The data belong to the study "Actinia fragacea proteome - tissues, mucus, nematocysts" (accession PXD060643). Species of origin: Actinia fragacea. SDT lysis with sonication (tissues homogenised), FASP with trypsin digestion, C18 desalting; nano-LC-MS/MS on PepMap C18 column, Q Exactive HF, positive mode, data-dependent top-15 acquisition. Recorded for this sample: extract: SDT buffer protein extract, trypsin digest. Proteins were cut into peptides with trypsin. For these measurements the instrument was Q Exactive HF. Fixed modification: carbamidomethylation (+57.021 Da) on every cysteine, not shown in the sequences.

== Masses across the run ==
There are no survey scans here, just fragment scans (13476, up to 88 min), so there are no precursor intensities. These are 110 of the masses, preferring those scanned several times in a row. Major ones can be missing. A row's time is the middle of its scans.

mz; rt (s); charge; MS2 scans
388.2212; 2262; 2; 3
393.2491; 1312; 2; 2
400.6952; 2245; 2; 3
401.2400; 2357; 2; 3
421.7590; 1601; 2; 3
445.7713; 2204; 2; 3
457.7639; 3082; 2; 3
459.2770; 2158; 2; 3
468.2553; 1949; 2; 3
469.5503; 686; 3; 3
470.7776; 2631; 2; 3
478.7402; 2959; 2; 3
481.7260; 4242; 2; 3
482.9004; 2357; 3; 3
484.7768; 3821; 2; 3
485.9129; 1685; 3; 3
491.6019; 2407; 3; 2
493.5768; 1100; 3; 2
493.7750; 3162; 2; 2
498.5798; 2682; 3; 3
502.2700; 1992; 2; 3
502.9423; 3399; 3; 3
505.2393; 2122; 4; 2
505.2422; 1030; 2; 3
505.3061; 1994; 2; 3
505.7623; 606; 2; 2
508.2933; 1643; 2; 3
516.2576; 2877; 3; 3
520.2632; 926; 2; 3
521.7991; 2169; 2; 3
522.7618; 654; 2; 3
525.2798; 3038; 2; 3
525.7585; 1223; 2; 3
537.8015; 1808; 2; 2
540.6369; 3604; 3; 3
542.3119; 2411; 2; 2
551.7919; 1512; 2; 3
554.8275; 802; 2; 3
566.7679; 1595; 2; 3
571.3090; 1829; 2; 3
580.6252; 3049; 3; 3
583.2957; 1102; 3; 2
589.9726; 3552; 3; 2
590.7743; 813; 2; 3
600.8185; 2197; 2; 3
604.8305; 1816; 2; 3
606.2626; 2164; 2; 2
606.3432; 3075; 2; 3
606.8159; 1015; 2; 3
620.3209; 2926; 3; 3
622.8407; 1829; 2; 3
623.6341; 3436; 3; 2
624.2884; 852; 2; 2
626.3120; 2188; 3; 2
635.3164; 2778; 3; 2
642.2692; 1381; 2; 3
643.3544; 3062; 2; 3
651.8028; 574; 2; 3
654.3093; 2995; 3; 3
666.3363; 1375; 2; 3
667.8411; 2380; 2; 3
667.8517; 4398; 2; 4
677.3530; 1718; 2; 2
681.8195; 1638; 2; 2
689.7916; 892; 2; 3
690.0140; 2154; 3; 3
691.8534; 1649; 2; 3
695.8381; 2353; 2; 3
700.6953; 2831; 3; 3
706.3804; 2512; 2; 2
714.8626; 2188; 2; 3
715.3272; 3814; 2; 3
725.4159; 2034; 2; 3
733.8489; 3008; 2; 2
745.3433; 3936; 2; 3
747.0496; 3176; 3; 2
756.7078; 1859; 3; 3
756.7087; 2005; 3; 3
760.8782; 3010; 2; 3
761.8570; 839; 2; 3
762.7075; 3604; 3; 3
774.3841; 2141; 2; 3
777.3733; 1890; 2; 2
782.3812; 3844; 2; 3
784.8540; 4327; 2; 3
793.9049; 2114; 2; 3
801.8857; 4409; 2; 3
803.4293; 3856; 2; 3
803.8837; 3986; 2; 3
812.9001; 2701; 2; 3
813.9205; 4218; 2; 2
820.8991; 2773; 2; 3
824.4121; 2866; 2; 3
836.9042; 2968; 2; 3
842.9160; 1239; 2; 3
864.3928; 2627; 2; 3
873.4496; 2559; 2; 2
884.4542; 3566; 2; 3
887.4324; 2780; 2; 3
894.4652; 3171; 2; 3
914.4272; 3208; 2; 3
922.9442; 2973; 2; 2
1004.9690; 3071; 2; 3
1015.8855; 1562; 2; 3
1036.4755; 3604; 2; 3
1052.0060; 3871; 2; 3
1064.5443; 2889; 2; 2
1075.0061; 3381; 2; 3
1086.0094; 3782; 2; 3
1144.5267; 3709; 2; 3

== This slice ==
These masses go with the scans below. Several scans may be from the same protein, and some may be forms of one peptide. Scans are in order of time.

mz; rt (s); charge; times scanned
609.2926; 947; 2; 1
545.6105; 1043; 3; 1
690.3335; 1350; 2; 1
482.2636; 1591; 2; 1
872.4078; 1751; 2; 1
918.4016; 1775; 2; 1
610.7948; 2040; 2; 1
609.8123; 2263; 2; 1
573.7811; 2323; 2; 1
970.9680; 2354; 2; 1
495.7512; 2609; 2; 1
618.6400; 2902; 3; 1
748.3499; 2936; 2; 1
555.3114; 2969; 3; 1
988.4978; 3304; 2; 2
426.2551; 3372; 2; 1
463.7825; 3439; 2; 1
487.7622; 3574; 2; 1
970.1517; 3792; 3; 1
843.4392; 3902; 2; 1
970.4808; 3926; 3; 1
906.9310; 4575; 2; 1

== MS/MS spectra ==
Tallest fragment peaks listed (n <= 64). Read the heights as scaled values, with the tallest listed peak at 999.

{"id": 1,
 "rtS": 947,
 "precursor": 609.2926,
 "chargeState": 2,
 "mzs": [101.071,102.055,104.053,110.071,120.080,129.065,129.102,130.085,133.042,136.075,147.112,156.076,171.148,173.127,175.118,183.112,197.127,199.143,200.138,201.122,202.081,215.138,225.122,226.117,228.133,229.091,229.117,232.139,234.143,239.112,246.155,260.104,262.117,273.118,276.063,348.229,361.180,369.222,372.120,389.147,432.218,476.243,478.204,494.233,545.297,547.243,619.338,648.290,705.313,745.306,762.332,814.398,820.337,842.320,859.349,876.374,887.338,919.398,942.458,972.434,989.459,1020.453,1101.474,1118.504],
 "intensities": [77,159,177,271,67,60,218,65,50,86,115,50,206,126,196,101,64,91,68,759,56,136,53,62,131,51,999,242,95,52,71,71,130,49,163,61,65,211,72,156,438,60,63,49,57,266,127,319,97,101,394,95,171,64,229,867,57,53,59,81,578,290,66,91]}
Peak identities: 175.12 -> y1, 232.14 -> y2, 361.18 -> y3, 432.22 -> y4, 547.24 -> y5, 648.29 -> y6, 762.33 -> y7, 876.37 -> y8, 989.46 -> y9, 1118.50 -> y10, 229.12 -> b2, 745.31 -> y7-NH3, 859.35 -> y8-NH3, 972.43 -> y9-NH3, 1101.47 -> y10-NH3, 201.12 -> a2, 200.14 -> internal IN-CO, 228.13 -> internal IN, 229.09 -> internal NN, 102.06 -> imm(E)
Match: VEINNTDAEGR
Reliability: 0.99

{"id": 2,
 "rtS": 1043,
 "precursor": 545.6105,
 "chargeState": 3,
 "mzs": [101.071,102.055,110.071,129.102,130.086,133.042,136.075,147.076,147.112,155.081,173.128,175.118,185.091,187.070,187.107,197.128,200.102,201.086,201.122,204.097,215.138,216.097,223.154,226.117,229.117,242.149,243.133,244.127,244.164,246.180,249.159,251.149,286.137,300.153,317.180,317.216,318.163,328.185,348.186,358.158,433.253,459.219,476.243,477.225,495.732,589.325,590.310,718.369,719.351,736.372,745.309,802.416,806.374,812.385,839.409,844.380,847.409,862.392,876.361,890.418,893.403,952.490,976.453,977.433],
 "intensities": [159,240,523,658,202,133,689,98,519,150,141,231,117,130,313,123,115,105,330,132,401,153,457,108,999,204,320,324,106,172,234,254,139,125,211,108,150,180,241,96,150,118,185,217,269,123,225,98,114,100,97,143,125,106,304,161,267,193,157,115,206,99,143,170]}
Peak identities: 147.11 -> y1, 348.19 -> y3, 477.23 -> y4, 590.31 -> y5, 719.35 -> y6, 890.42 -> y8, 736.37 -> y13^2+, 433.25 -> b3, 802.42 -> b7, 129.10 -> y1-H2O, 130.09 -> y1-NH3, 244.13 -> y2-NH3, 459.22 -> y4-H2O, 249.16 -> a2, 101.07 -> imm(Q), 102.06 -> imm(E), 136.08 -> imm(Y)
Match: YLRPSQGNELESNK
Reliability: 0.99

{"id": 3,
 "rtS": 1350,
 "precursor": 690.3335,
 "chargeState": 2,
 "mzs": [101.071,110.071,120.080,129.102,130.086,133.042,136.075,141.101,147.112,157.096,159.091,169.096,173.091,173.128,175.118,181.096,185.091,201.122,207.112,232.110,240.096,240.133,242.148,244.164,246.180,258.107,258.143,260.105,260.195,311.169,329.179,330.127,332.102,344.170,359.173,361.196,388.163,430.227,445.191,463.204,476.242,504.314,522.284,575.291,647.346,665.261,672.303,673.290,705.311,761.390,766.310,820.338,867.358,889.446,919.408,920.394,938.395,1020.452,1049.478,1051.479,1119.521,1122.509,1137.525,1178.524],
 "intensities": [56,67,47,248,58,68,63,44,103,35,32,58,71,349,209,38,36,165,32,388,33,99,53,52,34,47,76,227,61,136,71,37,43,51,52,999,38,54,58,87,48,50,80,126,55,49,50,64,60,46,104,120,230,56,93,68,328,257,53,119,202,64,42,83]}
Peak identities: 175.12 -> y1, 463.20 -> y3, 665.26 -> y5, 766.31 -> y6, 867.36 -> y7, 938.40 -> y8, 1051.48 -> y9, 1122.51 -> y10, 157.10 -> b2, 258.14 -> b3, 329.18 -> b4, 240.13 -> b3-H2O, 311.17 -> b4-H2O, 129.10 -> a2, 101.07 -> imm(Q), 133.04 -> imm(C(cam))
Match: GVTALATTSDCQR
Reliability: 0.99

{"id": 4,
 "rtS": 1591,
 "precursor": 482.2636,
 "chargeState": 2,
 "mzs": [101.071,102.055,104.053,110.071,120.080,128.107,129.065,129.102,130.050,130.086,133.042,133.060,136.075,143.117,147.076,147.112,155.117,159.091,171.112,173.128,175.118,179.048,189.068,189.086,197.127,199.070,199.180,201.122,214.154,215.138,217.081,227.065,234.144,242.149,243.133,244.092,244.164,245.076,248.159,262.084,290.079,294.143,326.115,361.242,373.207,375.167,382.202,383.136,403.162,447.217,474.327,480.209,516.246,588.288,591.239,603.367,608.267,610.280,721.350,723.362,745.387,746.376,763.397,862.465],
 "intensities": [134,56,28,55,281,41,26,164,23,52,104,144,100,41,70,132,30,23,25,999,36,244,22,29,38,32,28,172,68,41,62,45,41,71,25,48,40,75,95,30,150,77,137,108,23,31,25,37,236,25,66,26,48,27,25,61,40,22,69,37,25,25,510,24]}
Peak identities: 147.11 -> y1, 248.16 -> y2, 361.24 -> y3, 474.33 -> y4, 603.37 -> y5, 763.40 -> y6, 382.20 -> y6^2+, 862.47 -> y7, 201.12 -> b2, 129.10 -> y1-H2O, 130.09 -> y1-NH3, 745.39 -> y6-H2O, 746.38 -> y6-NH3, 173.13 -> a2, 197.13 -> internal LT-H2O, 215.14 -> internal LT, 243.13 -> internal EI, 262.08 -> internal CE-CO, 290.08 -> internal CE, 403.16 -> internal CEI, 516.25 -> internal CEIL, 102.06 -> imm(E), 133.04 -> imm(C(cam))
Match: TVCEILTK
Reliability: 0.99

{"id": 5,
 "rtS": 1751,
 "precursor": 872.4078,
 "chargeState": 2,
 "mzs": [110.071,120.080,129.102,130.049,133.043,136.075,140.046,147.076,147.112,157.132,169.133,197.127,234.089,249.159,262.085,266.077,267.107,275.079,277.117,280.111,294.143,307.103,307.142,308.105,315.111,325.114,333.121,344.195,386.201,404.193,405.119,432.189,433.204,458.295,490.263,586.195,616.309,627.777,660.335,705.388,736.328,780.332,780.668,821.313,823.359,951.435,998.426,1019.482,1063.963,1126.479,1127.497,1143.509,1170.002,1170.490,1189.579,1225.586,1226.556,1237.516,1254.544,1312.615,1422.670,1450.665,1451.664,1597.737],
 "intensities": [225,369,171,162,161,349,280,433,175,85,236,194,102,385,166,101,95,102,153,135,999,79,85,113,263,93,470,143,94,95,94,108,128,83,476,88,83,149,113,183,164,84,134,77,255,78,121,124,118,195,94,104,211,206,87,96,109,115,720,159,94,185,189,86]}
Peak identities: nothing assigned
Match: unknown

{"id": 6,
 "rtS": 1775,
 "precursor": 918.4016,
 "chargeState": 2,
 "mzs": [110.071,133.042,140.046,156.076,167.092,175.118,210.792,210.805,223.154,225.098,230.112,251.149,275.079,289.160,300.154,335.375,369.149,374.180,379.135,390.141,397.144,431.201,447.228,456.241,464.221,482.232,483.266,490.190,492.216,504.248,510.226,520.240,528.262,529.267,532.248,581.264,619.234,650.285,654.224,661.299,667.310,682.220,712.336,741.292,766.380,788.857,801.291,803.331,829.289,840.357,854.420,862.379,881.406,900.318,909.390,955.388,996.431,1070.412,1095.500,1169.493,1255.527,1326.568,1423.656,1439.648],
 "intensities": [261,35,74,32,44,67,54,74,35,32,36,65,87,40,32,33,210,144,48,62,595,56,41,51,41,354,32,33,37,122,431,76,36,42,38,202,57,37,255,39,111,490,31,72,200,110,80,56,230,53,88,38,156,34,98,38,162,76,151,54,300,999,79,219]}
Peak identities: 175.12 -> y1, 289.16 -> y2, 447.23 -> y4, 504.25 -> y5, 667.31 -> y6, 766.38 -> y7, 881.41 -> y8, 996.43 -> y9, 1095.50 -> y10, 1255.53 -> y11, 1326.57 -> y12, 1439.65 -> y13, 788.86 -> y14^2+, 397.14 -> b4, 510.23 -> b5, 581.26 -> b6, 741.29 -> b7, 840.36 -> b8, 955.39 -> b9, 1070.41 -> b10, 650.29 -> y6-NH3, 379.14 -> b4-H2O, 492.22 -> b5-H2O, 369.15 -> a4, 482.23 -> a5, 909.39 -> precursor-H2O^2+, 223.15 -> internal HI-CO, 251.15 -> internal HI, 110.07 -> imm(H), 133.04 -> imm(C(cam))
Match: SGDHIACVDDVYGGTNR
Reliability: 0.99

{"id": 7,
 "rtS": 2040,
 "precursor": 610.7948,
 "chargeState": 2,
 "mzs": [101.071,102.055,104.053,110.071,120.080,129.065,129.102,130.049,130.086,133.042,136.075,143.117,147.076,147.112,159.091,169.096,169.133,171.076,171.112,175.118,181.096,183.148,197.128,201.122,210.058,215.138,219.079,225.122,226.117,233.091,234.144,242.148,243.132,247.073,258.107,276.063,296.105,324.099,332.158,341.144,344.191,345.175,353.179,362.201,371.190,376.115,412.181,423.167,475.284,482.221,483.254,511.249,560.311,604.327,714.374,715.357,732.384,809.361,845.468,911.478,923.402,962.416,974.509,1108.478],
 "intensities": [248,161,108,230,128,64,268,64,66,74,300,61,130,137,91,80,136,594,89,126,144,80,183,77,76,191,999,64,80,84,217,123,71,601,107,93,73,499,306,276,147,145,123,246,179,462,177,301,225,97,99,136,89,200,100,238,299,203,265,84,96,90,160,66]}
Peak identities: 147.11 -> y1, 234.14 -> y2, 362.20 -> y3, 475.28 -> y4, 604.33 -> y5, 732.38 -> y6, 845.47 -> y7, 974.51 -> y8, 247.07 -> b2, 376.12 -> b3, 129.10 -> y1-H2O, 130.09 -> y1-NH3, 344.19 -> y3-H2O, 345.18 -> y3-NH3, 714.37 -> y6-H2O, 715.36 -> y6-NH3, 219.08 -> a2, 353.18 -> internal EIQ-H2O, 371.19 -> internal EIQ, 101.07 -> imm(Q), 102.06 -> imm(E), 104.05 -> imm(M)
Match: DMEIQEIQSK
Reliability: 0.99

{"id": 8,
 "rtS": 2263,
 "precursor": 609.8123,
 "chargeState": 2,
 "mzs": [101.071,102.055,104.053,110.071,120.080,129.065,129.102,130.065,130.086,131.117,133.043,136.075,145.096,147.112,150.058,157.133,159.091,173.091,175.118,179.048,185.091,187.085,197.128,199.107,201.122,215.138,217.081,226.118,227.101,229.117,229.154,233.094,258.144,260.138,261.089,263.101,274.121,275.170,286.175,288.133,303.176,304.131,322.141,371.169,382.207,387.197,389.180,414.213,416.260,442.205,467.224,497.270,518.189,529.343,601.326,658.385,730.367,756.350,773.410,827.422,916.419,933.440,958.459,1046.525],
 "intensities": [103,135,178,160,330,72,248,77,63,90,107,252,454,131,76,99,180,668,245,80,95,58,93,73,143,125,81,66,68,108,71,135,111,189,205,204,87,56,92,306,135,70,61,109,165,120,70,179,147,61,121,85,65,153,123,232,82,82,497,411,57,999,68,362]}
Peak identities: 175.12 -> y1, 303.18 -> y2, 416.26 -> y3, 529.34 -> y4, 658.39 -> y5, 773.41 -> y6, 933.44 -> y7, 467.22 -> y7^2+, 1046.53 -> y8, 173.09 -> b2, 286.18 -> b3, 916.42 -> y7-NH3, 145.10 -> a2, 518.19 -> internal ICDE, 101.07 -> imm(Q), 102.06 -> imm(E), 133.04 -> imm(C(cam))
Match: TAICDELIQR
Reliability: 0.99

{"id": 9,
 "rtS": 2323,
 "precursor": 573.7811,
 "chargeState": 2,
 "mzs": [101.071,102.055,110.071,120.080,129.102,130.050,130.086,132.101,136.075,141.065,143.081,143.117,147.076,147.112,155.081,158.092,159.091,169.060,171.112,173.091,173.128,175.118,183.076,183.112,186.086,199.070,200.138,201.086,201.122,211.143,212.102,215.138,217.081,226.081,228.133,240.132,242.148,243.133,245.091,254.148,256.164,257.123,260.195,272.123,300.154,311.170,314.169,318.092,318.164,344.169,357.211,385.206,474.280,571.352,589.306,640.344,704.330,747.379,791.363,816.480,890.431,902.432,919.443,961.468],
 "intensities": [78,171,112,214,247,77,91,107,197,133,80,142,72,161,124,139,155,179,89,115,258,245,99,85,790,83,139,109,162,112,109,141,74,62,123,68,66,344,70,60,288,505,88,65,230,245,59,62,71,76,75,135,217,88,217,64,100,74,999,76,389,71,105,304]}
Peak identities: 175.12 -> y1, 474.28 -> y3, 589.31 -> y4, 704.33 -> y5, 791.36 -> y6, 890.43 -> y7, 961.47 -> y8, 186.09 -> b2, 257.12 -> b3, 344.17 -> y2-NH3, 169.06 -> b2-NH3, 158.09 -> a2, 143.12 -> internal AV-CO, 171.11 -> internal AV, 318.09 -> internal SDD, 159.09 -> imm(W)
Match: ANAVSDDLWR
Reliability: 0.99

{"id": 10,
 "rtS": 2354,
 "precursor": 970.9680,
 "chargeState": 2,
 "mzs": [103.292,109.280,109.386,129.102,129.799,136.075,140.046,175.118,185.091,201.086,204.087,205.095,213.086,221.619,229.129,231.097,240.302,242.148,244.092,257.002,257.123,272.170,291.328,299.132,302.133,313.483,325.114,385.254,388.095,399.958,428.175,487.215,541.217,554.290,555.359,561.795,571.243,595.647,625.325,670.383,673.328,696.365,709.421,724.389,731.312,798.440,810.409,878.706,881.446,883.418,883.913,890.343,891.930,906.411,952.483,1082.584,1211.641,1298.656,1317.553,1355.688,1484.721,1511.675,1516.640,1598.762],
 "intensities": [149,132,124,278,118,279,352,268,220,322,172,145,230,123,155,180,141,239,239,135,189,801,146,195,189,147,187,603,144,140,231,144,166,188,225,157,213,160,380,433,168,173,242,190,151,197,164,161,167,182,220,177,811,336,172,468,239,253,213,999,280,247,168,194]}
Peak identities: 175.12 -> y1, 272.17 -> y2, 385.25 -> y3, 555.36 -> y5, 670.38 -> y6, 798.44 -> y7, 1082.58 -> y10, 1211.64 -> y11, 1298.66 -> y12, 1355.69 -> y13, 1484.72 -> y14, 1598.76 -> y15, 891.93 -> y17^2+, 883.42 -> y17-NH3^2+, 299.13 -> internal PSN, 428.18 -> internal PSNE, 883.91 -> y17-NH3^2+ 13C
Match: GTPSNEGSEGNLQDAVIPR
Reliability: 0.99

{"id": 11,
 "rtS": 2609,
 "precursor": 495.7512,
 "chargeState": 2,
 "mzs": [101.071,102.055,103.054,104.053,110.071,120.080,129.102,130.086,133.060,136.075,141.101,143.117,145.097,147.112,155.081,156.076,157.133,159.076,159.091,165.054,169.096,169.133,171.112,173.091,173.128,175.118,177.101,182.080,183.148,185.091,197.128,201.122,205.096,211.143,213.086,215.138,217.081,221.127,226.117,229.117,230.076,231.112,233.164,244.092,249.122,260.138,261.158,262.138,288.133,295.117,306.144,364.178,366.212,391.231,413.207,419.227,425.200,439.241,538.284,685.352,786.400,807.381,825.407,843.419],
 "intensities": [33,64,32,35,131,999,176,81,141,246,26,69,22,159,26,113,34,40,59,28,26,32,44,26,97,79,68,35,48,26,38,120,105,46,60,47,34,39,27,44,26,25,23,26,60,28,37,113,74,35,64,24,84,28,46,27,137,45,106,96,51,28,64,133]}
Peak identities: 147.11 -> y1, 262.14 -> y2, 425.20 -> y3, 538.28 -> y4, 685.35 -> y5, 786.40 -> y6, 843.42 -> y7, 205.10 -> b2, 306.14 -> b3, 129.10 -> y1-H2O, 130.09 -> y1-NH3, 825.41 -> y7-H2O, 413.21 -> y7-H2O^2+, 288.13 -> b3-H2O, 177.10 -> a2, 159.08 -> internal GT, 221.13 -> internal TF-CO, 231.11 -> internal TF-H2O, 233.16 -> internal FL-CO, 249.12 -> internal TF, 261.16 -> internal FL, 419.23 -> internal GTFL, 120.08 -> imm(F), 136.08 -> imm(Y)
Match: FGTFLYDK
Reliability: 0.99

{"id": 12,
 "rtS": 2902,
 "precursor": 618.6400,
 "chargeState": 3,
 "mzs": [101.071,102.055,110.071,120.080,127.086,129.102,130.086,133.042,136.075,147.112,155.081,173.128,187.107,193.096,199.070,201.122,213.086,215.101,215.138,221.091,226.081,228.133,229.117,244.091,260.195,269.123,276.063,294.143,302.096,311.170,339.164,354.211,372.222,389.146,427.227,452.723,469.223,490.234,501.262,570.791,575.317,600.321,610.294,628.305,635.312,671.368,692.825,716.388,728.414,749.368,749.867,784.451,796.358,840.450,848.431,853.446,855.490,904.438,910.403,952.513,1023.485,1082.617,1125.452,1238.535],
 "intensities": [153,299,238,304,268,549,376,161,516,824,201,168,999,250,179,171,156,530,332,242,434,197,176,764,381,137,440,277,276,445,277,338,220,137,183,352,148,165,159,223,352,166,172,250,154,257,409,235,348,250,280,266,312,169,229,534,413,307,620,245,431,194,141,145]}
Peak identities: 147.11 -> y1, 260.20 -> y2, 716.39 -> y6, 853.45 -> y7, 427.23 -> y7^2+, 952.51 -> y8, 570.79 -> y10^2+, 635.31 -> y11^2+, 692.83 -> y12^2+, 749.37 -> y13^2+, 244.09 -> b2, 129.10 -> y1-H2O, 130.09 -> y1-NH3, 226.08 -> b2-H2O, 339.16 -> b3-H2O, 102.06 -> a1, 302.10 -> internal DEG, 110.07 -> imm(H), 749.87 -> y13^2+ 13C
Match: ENILDEGMVHNVNELK
Reliability: 0.99

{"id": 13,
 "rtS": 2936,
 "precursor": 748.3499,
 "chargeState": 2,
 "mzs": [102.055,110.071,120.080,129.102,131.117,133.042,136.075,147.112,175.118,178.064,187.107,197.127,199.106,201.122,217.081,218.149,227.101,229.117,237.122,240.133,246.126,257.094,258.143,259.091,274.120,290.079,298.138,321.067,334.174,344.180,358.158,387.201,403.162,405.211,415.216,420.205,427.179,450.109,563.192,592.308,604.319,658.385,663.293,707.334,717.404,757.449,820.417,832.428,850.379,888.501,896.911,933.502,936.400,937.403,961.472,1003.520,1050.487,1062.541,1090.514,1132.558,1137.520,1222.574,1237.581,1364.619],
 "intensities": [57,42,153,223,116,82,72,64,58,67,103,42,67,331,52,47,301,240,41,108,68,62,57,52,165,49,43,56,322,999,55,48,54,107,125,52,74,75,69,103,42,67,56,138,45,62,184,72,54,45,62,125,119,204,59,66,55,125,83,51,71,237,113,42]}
Peak identities: 147.11 -> y1, 218.15 -> y2, 592.31 -> y5, 707.33 -> y6, 820.42 -> y7, 933.50 -> y8, 1062.54 -> y9, 1222.57 -> y10, 274.12 -> b2, 563.19 -> b4, 129.10 -> y1-H2O, 201.12 -> y2-NH3, 246.13 -> a2, 403.16 -> internal CEL, 450.11 -> internal CCE, 102.06 -> imm(E), 133.04 -> imm(C(cam))
Match: ICCELLDTCLAK
Reliability: 0.99

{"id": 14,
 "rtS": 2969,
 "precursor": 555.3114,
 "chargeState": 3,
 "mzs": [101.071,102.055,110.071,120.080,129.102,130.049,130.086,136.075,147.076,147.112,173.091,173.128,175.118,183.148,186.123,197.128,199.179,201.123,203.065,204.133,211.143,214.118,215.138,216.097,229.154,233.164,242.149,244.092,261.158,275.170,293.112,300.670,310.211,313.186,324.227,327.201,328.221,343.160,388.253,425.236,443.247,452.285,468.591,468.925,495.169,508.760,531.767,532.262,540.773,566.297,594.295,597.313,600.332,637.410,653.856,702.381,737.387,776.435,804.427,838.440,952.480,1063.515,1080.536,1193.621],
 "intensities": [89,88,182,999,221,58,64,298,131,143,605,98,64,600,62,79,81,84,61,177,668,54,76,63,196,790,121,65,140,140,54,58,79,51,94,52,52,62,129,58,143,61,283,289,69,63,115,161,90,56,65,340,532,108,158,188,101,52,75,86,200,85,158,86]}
Peak identities: 147.11 -> y1, 204.13 -> y2, 275.17 -> y3, 388.25 -> y4, 600.33 -> y6, 300.67 -> y6^2+, 737.39 -> y7, 838.44 -> y8, 952.48 -> y9, 1080.54 -> y10, 540.77 -> y10^2+, 1193.62 -> y11, 597.31 -> y11^2+, 653.86 -> y12^2+, 702.38 -> y13^2+, 468.59 -> y13^3+, 261.16 -> b2, 129.10 -> y1-H2O, 130.09 -> y1-NH3, 186.12 -> y2-H2O, 1063.52 -> y10-NH3, 531.77 -> y10-H2O^2+, 532.26 -> y10-NH3^2+, 233.16 -> a2, 183.15 -> internal PL-CO, 211.14 -> internal PL, 216.10 -> internal NT, 242.15 -> internal IQ, 324.23 -> internal PLI, 452.29 -> internal PLIQ, 101.07 -> imm(Q), 110.07 -> imm(H), 120.08 -> imm(F), 468.93 -> y13^3+ 13C
Match: LFPLIQNTHPDLAGK
Reliability: 0.99

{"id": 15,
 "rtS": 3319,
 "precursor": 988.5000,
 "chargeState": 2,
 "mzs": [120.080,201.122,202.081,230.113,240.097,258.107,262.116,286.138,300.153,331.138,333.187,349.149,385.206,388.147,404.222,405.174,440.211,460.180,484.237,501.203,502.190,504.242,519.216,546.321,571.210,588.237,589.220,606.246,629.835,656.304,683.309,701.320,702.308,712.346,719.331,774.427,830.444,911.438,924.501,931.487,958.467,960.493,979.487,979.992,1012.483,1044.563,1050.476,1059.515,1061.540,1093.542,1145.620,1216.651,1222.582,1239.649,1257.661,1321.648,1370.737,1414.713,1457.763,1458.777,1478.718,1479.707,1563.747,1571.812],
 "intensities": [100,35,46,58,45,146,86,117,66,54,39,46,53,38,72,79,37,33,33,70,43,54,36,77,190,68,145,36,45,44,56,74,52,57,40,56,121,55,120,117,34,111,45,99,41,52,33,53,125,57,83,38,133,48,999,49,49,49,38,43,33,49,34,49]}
Peak identities: 333.19 -> y3, 404.22 -> y4, 830.44 -> y9, 931.49 -> y10, 1044.56 -> y11, 1145.62 -> y12, 1216.65 -> y13, 1478.72 -> y15, 286.14 -> b3, 385.21 -> b4, 1414.71 -> y15-CH4SO, 979.99 -> precursor-NH3^2+
Match: ADVVLDM[Oxidation]ATLTGAQGIATGR
Reliability: 0.90

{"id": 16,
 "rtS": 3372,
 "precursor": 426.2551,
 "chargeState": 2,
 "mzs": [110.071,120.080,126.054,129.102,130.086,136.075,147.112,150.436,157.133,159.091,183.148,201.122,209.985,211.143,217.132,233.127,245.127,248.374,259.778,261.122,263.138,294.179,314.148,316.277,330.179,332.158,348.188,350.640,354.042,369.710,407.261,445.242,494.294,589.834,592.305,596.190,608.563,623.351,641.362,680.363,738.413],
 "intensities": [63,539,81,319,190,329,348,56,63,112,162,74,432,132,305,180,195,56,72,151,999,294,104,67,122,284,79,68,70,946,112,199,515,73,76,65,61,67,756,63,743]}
Peak identities: 147.11 -> y1, 294.18 -> y2, 407.26 -> y3, 494.29 -> y4, 641.36 -> y5, 738.41 -> y6, 369.71 -> y6^2+, 211.14 -> b2, 445.24 -> b4, 129.10 -> y1-H2O, 130.09 -> y1-NH3, 623.35 -> y5-H2O, 183.15 -> a2, 201.12 -> internal SL, 217.13 -> internal PF-CO, 245.13 -> internal PF, 314.15 -> internal PFS-H2O, 330.18 -> internal FSL-H2O, 332.16 -> internal PFS, 348.19 -> internal FSL, 592.31 -> internal PFSLF, 120.08 -> imm(F)
Match: IPFSLFK
Reliability: 0.99

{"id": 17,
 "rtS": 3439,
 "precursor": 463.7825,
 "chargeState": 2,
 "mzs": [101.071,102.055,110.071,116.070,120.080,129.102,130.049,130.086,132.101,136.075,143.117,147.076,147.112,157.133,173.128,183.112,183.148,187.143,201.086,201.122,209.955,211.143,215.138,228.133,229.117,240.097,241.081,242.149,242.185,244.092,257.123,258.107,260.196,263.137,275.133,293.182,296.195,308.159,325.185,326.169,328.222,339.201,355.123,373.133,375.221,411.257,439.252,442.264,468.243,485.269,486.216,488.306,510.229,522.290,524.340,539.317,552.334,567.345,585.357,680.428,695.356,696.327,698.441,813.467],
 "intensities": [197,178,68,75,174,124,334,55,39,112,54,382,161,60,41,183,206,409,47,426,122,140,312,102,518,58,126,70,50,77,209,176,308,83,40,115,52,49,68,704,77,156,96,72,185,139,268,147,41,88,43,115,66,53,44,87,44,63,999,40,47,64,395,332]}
Peak identities: 147.11 -> y1, 260.20 -> y2, 375.22 -> y3, 488.31 -> y4, 585.36 -> y5, 293.18 -> y5^2+, 698.44 -> y6, 813.47 -> y7, 229.12 -> b2, 439.25 -> b4, 552.33 -> b5, 129.10 -> y1-H2O, 130.09 -> y1-NH3, 242.19 -> y2-H2O, 567.35 -> y5-H2O, 680.43 -> y6-H2O, 201.12 -> a2, 411.26 -> a4, 524.34 -> a5, 326.17 -> internal DLP
Match: LDLPLDLK
Reliability: 0.99

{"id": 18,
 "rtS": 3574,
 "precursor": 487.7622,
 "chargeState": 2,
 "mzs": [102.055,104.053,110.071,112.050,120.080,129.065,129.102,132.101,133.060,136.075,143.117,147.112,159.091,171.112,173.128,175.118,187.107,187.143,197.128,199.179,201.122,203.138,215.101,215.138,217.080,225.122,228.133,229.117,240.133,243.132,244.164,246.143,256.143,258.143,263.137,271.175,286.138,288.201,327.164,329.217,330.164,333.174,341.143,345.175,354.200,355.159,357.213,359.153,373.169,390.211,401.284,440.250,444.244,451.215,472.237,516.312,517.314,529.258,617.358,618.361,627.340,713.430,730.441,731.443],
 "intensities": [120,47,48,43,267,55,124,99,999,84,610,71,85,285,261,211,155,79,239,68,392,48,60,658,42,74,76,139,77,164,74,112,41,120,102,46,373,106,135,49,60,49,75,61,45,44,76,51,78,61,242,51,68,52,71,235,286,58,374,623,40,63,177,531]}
Peak identities: nothing assigned
Match: no reliable match

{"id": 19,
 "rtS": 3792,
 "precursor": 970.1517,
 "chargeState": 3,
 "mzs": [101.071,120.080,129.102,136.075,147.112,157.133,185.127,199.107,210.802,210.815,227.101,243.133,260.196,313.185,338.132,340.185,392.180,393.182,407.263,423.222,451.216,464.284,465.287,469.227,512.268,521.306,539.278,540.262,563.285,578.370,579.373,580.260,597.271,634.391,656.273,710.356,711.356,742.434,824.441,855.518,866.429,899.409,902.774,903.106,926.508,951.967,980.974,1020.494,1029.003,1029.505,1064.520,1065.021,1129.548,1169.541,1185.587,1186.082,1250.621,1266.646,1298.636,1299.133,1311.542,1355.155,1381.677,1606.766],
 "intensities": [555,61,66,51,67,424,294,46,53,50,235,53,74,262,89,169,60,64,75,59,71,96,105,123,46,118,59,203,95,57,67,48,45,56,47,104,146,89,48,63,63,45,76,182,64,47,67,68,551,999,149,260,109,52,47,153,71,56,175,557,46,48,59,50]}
Peak identities: 147.11 -> y1, 260.20 -> y2, 407.26 -> y3, 521.31 -> y4, 634.39 -> y5, 1266.65 -> y11, 1381.68 -> y12, 951.97 -> y17^2+, 1029.00 -> y19^2+, 1064.52 -> y20^2+, 1185.59 -> y22^2+, 1298.64 -> y24^2+, 185.13 -> b2, 313.19 -> b3, 539.28 -> b5, 129.10 -> y1-H2O, 1020.49 -> y19-NH3^2+, 157.13 -> a2, 340.19 -> internal PEL, 469.23 -> internal PELE, 540.26 -> internal PELEA, 101.07 -> imm(Q), 120.08 -> imm(F), 1029.51 -> y19^2+ 13C, 1065.02 -> y20^2+ 13C
Match: AIQPELEAPGPVTSHDCSTNGLINFIK
Reliability: 0.99

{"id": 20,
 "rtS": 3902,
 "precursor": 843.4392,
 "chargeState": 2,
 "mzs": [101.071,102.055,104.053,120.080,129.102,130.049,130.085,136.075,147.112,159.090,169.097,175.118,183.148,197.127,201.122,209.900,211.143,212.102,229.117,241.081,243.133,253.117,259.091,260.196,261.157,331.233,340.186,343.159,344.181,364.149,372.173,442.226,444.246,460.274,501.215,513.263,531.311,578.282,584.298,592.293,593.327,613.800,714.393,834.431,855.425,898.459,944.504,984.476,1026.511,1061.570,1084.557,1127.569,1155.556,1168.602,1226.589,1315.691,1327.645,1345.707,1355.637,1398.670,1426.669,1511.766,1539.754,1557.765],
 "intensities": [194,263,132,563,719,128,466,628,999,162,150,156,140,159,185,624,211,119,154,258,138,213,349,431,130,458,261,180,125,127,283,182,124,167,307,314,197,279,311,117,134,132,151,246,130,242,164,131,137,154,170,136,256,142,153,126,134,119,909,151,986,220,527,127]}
Peak identities: 147.11 -> y1, 260.20 -> y2, 331.23 -> y3, 460.27 -> y4, 531.31 -> y5, 944.50 -> y8, 593.33 -> y10^2+, 714.39 -> y12^2+, 130.05 -> b1, 259.09 -> b2, 372.17 -> b3, 501.22 -> b4, 898.46 -> b7, 1026.51 -> b8, 1155.56 -> b9, 578.28 -> b9^2+, 1226.59 -> b10, 613.80 -> b10^2+, 1355.64 -> b11, 1426.67 -> b12, 1539.75 -> b13, 129.10 -> y1-H2O, 130.09 -> y1-NH3, 241.08 -> b2-H2O, 102.06 -> a1, 344.18 -> a3, 1327.65 -> a11, 1398.67 -> a12, 1511.77 -> a13, 834.43 -> precursor-H2O^2+, 243.13 -> internal EL, 101.07 -> imm(Q)
Match: [Acetyl]-SELEQLRQEAEALK
Reliability: 0.99

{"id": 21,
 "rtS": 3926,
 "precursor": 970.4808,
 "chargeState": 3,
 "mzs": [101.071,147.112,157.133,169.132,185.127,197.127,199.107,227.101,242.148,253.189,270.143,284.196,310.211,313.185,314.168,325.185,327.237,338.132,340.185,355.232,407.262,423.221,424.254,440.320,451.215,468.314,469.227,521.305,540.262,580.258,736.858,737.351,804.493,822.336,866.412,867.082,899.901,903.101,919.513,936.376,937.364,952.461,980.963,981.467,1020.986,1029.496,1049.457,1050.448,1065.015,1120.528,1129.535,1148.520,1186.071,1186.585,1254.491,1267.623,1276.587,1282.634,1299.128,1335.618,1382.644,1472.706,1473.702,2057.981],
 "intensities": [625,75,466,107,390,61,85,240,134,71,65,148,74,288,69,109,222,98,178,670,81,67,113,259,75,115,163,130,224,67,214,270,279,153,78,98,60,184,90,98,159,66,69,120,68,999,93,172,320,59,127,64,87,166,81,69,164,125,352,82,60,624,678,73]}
Relative to scan 19, the neutral mass is about 0.99 Da heavier. The peaks in common include that scan's b2, b3, y1, y3 and y4. Shifted by that mass, divided by the ion's charge: that scan's y11 to 1267.62, y12 to 1382.64, y17^2+ to 952.46, y19^2+ to 1029.50, y20^2+ to 1065.02.
Peak identities: 147.11 -> y1, 407.26 -> y3, 521.31 -> y4, 804.49 -> y7, 919.51 -> y8, 1267.62 -> y11, 1382.64 -> y12, 952.46 -> y17^2+, 980.96 -> y18^2+, 2057.98 -> y19, 1029.50 -> y19^2+, 1065.02 -> y20^2+, 1129.54 -> y21^2+, 1186.07 -> y22^2+, 1299.13 -> y24^2+, 866.41 -> y24^3+, 185.13 -> b2, 313.19 -> b3, 1020.99 -> y19-NH3^2+, 1120.53 -> y21-H2O^2+, 157.13 -> a2, 284.20 -> internal GLI, 314.17 -> internal LEA, 340.19 -> internal PEL, 469.23 -> internal PELE, 540.26 -> internal PELEA, 101.07 -> imm(Q), 981.47 -> y18^2+ 13C
Match: AIQPELEAPGPVTSHDCSTN[Deamidated]GLINFIK
Reliability: 0.98

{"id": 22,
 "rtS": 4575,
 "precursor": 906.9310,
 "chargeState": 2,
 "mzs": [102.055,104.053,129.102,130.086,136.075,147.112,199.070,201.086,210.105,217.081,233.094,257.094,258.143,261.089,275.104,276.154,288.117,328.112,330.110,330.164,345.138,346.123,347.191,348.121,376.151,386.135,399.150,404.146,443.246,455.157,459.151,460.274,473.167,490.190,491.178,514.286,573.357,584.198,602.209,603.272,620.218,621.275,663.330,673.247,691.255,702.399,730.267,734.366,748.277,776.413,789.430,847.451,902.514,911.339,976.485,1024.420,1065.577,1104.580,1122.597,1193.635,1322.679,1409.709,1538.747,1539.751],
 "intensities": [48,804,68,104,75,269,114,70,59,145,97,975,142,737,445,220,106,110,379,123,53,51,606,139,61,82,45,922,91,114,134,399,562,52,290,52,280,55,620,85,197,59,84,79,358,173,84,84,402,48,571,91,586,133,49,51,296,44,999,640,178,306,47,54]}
Peak identities: 147.11 -> y1, 276.15 -> y2, 347.19 -> y3, 460.27 -> y4, 573.36 -> y5, 702.40 -> y6, 789.43 -> y7, 902.51 -> y8, 1065.58 -> y9, 1122.60 -> y10, 1193.64 -> y11, 1322.68 -> y12, 1409.71 -> y13, 1538.75 -> y14, 275.10 -> b2, 404.15 -> b3, 491.18 -> b4, 620.22 -> b5, 691.26 -> b6, 748.28 -> b7, 911.34 -> b8, 1024.42 -> b9, 129.10 -> y1-H2O, 130.09 -> y1-NH3, 258.14 -> y2-H2O, 330.16 -> y3-NH3, 443.25 -> y4-NH3, 1104.58 -> y10-H2O, 257.09 -> b2-H2O, 386.14 -> b3-H2O, 473.17 -> b4-H2O, 602.21 -> b5-H2O, 673.25 -> b6-H2O, 730.27 -> b7-H2O, 376.15 -> a3, 199.07 -> internal ES-H2O, 201.09 -> internal EA, 217.08 -> internal ES, 233.09 -> internal ME-CO, 261.09 -> internal ME, 288.12 -> internal SEA, 328.11 -> internal ESE-H2O, 330.11 -> internal MES-H2O, 345.14 -> internal SEAG, 346.12 -> internal ESE, 348.12 -> internal MES, 102.06 -> imm(E), 104.05 -> imm(M), 136.08 -> imm(Y), 1539.75 -> y14 13C
Match: [Acetyl]-TMESEAGYLSELLAEK
Reliability: 0.99

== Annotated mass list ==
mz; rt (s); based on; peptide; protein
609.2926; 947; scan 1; VEINNTDAEGR; Probable aminopeptidase NPEPL1 (A0A6P8IY42)
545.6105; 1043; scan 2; YLRPSQGNELESNK; Lipoxygenase homology domain-containing protein 1-like (A0A6P8J4E4)
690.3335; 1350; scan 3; GVTALATTSDCQR; Cilia- and flagella-associated protein 52 (A0A6P8IKM7)
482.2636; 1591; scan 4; TVCEILTK; Ropporin-1-like protein (A0A6P8J159)
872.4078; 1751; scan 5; not assigned; -
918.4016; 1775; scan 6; SGDHIACVDDVYGGTNR; cystathionine gamma-lyase (A0A6P8HG42)
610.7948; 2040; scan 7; DMEIQEIQSK; Transforming acidic coiled-coil-containing protein 3-like (A0A6P8HD01)
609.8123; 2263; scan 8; TAICDELIQR; Transforming acidic coiled-coil-containing protein 3-like (A0A6P8HD01)
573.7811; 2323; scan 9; ANAVSDDLWR; Aminopeptidase (A0A6P8IQB2)
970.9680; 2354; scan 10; GTPSNEGSEGNLQDAVIPR; KH domain-containing, RNA-binding, signal transduction-associated protein 2-like isoform X1 (A0A6P8HJ11)
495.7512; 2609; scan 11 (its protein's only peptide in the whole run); FGTFLYDK; Sodium/potassium-transporting ATPase subunit beta-1-like (A0A6P8HFV6) (rests on one peptide)
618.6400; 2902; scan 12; ENILDEGMVHNVNELK; Golgin subfamily B member 1-like isoform X1 (A0A6P8ISR9)
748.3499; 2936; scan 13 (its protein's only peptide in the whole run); ICCELLDTCLAK; Protein phosphatase 1B-like (A0A6P8HZY8) (rests on one peptide)
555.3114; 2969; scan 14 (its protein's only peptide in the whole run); LFPLIQNTHPDLAGK; Polyadenylate-binding protein (A0A6P8H2S9) (rests on one peptide)
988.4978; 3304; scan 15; ADVVLDM[Oxidation]ATLTGAQGIATGR; Probable aminopeptidase NPEPL1 (A0A6P8IY42)
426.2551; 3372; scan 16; IPFSLFK; Ropporin-1-like protein (A0A6P8J159)
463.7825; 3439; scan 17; LDLPLDLK; RIB43A-like with coiled-coils protein 2 (A0A6P8IYK8)
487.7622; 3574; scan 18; not assigned; -
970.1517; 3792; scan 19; AIQPELEAPGPVTSHDCSTNGLINFIK; Glucose-6-phosphate isomerase (A0A6P8HIW4)
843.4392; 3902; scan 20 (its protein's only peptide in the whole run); [Acetyl]-SELEQLRQEAEALK; Guanine nucleotide-binding protein subunit beta-1 (A0A6P8I946) (rests on one peptide)
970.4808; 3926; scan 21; AIQPELEAPGPVTSHDCSTN[Deamidated]GLINFIK; Glucose-6-phosphate isomerase (A0A6P8HIW4)
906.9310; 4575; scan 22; [Acetyl]-TMESEAGYLSELLAEK; KH domain-containing, RNA-binding, signal transduction-associated protein 2-like isoform X1 (A0A6P8HJ11)

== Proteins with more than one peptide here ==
- Scans 1 and 15: 2 peptides of Probable aminopeptidase NPEPL1 (LOC116306163, A0A6P8IY42, Actinia tenebrosa). These scans cover residues 330-340 and 356-375 of its 503 residues.
- Scans 4 and 16: 2 peptides of Ropporin-1-like protein (LOC116307209, A0A6P8J159, Actinia tenebrosa). These scans cover residues 147-154 and 163-169 of its 222 residues.
- Scans 7 and 8: 2 peptides of Transforming acidic coiled-coil-containing protein 3-like (LOC116291270, A0A6P8HD01, Actinia tenebrosa). These scans cover residues 671-680 and 851-860 of its 865 residues.
- Scans 10 and 22: 2 peptides of KH domain-containing, RNA-binding, signal transduction-associated protein 2-like isoform X1 (LOC116292631, A0A6P8HJ11, Actinia tenebrosa). These scans cover residues 2-17 and 59-77 of its 420 residues.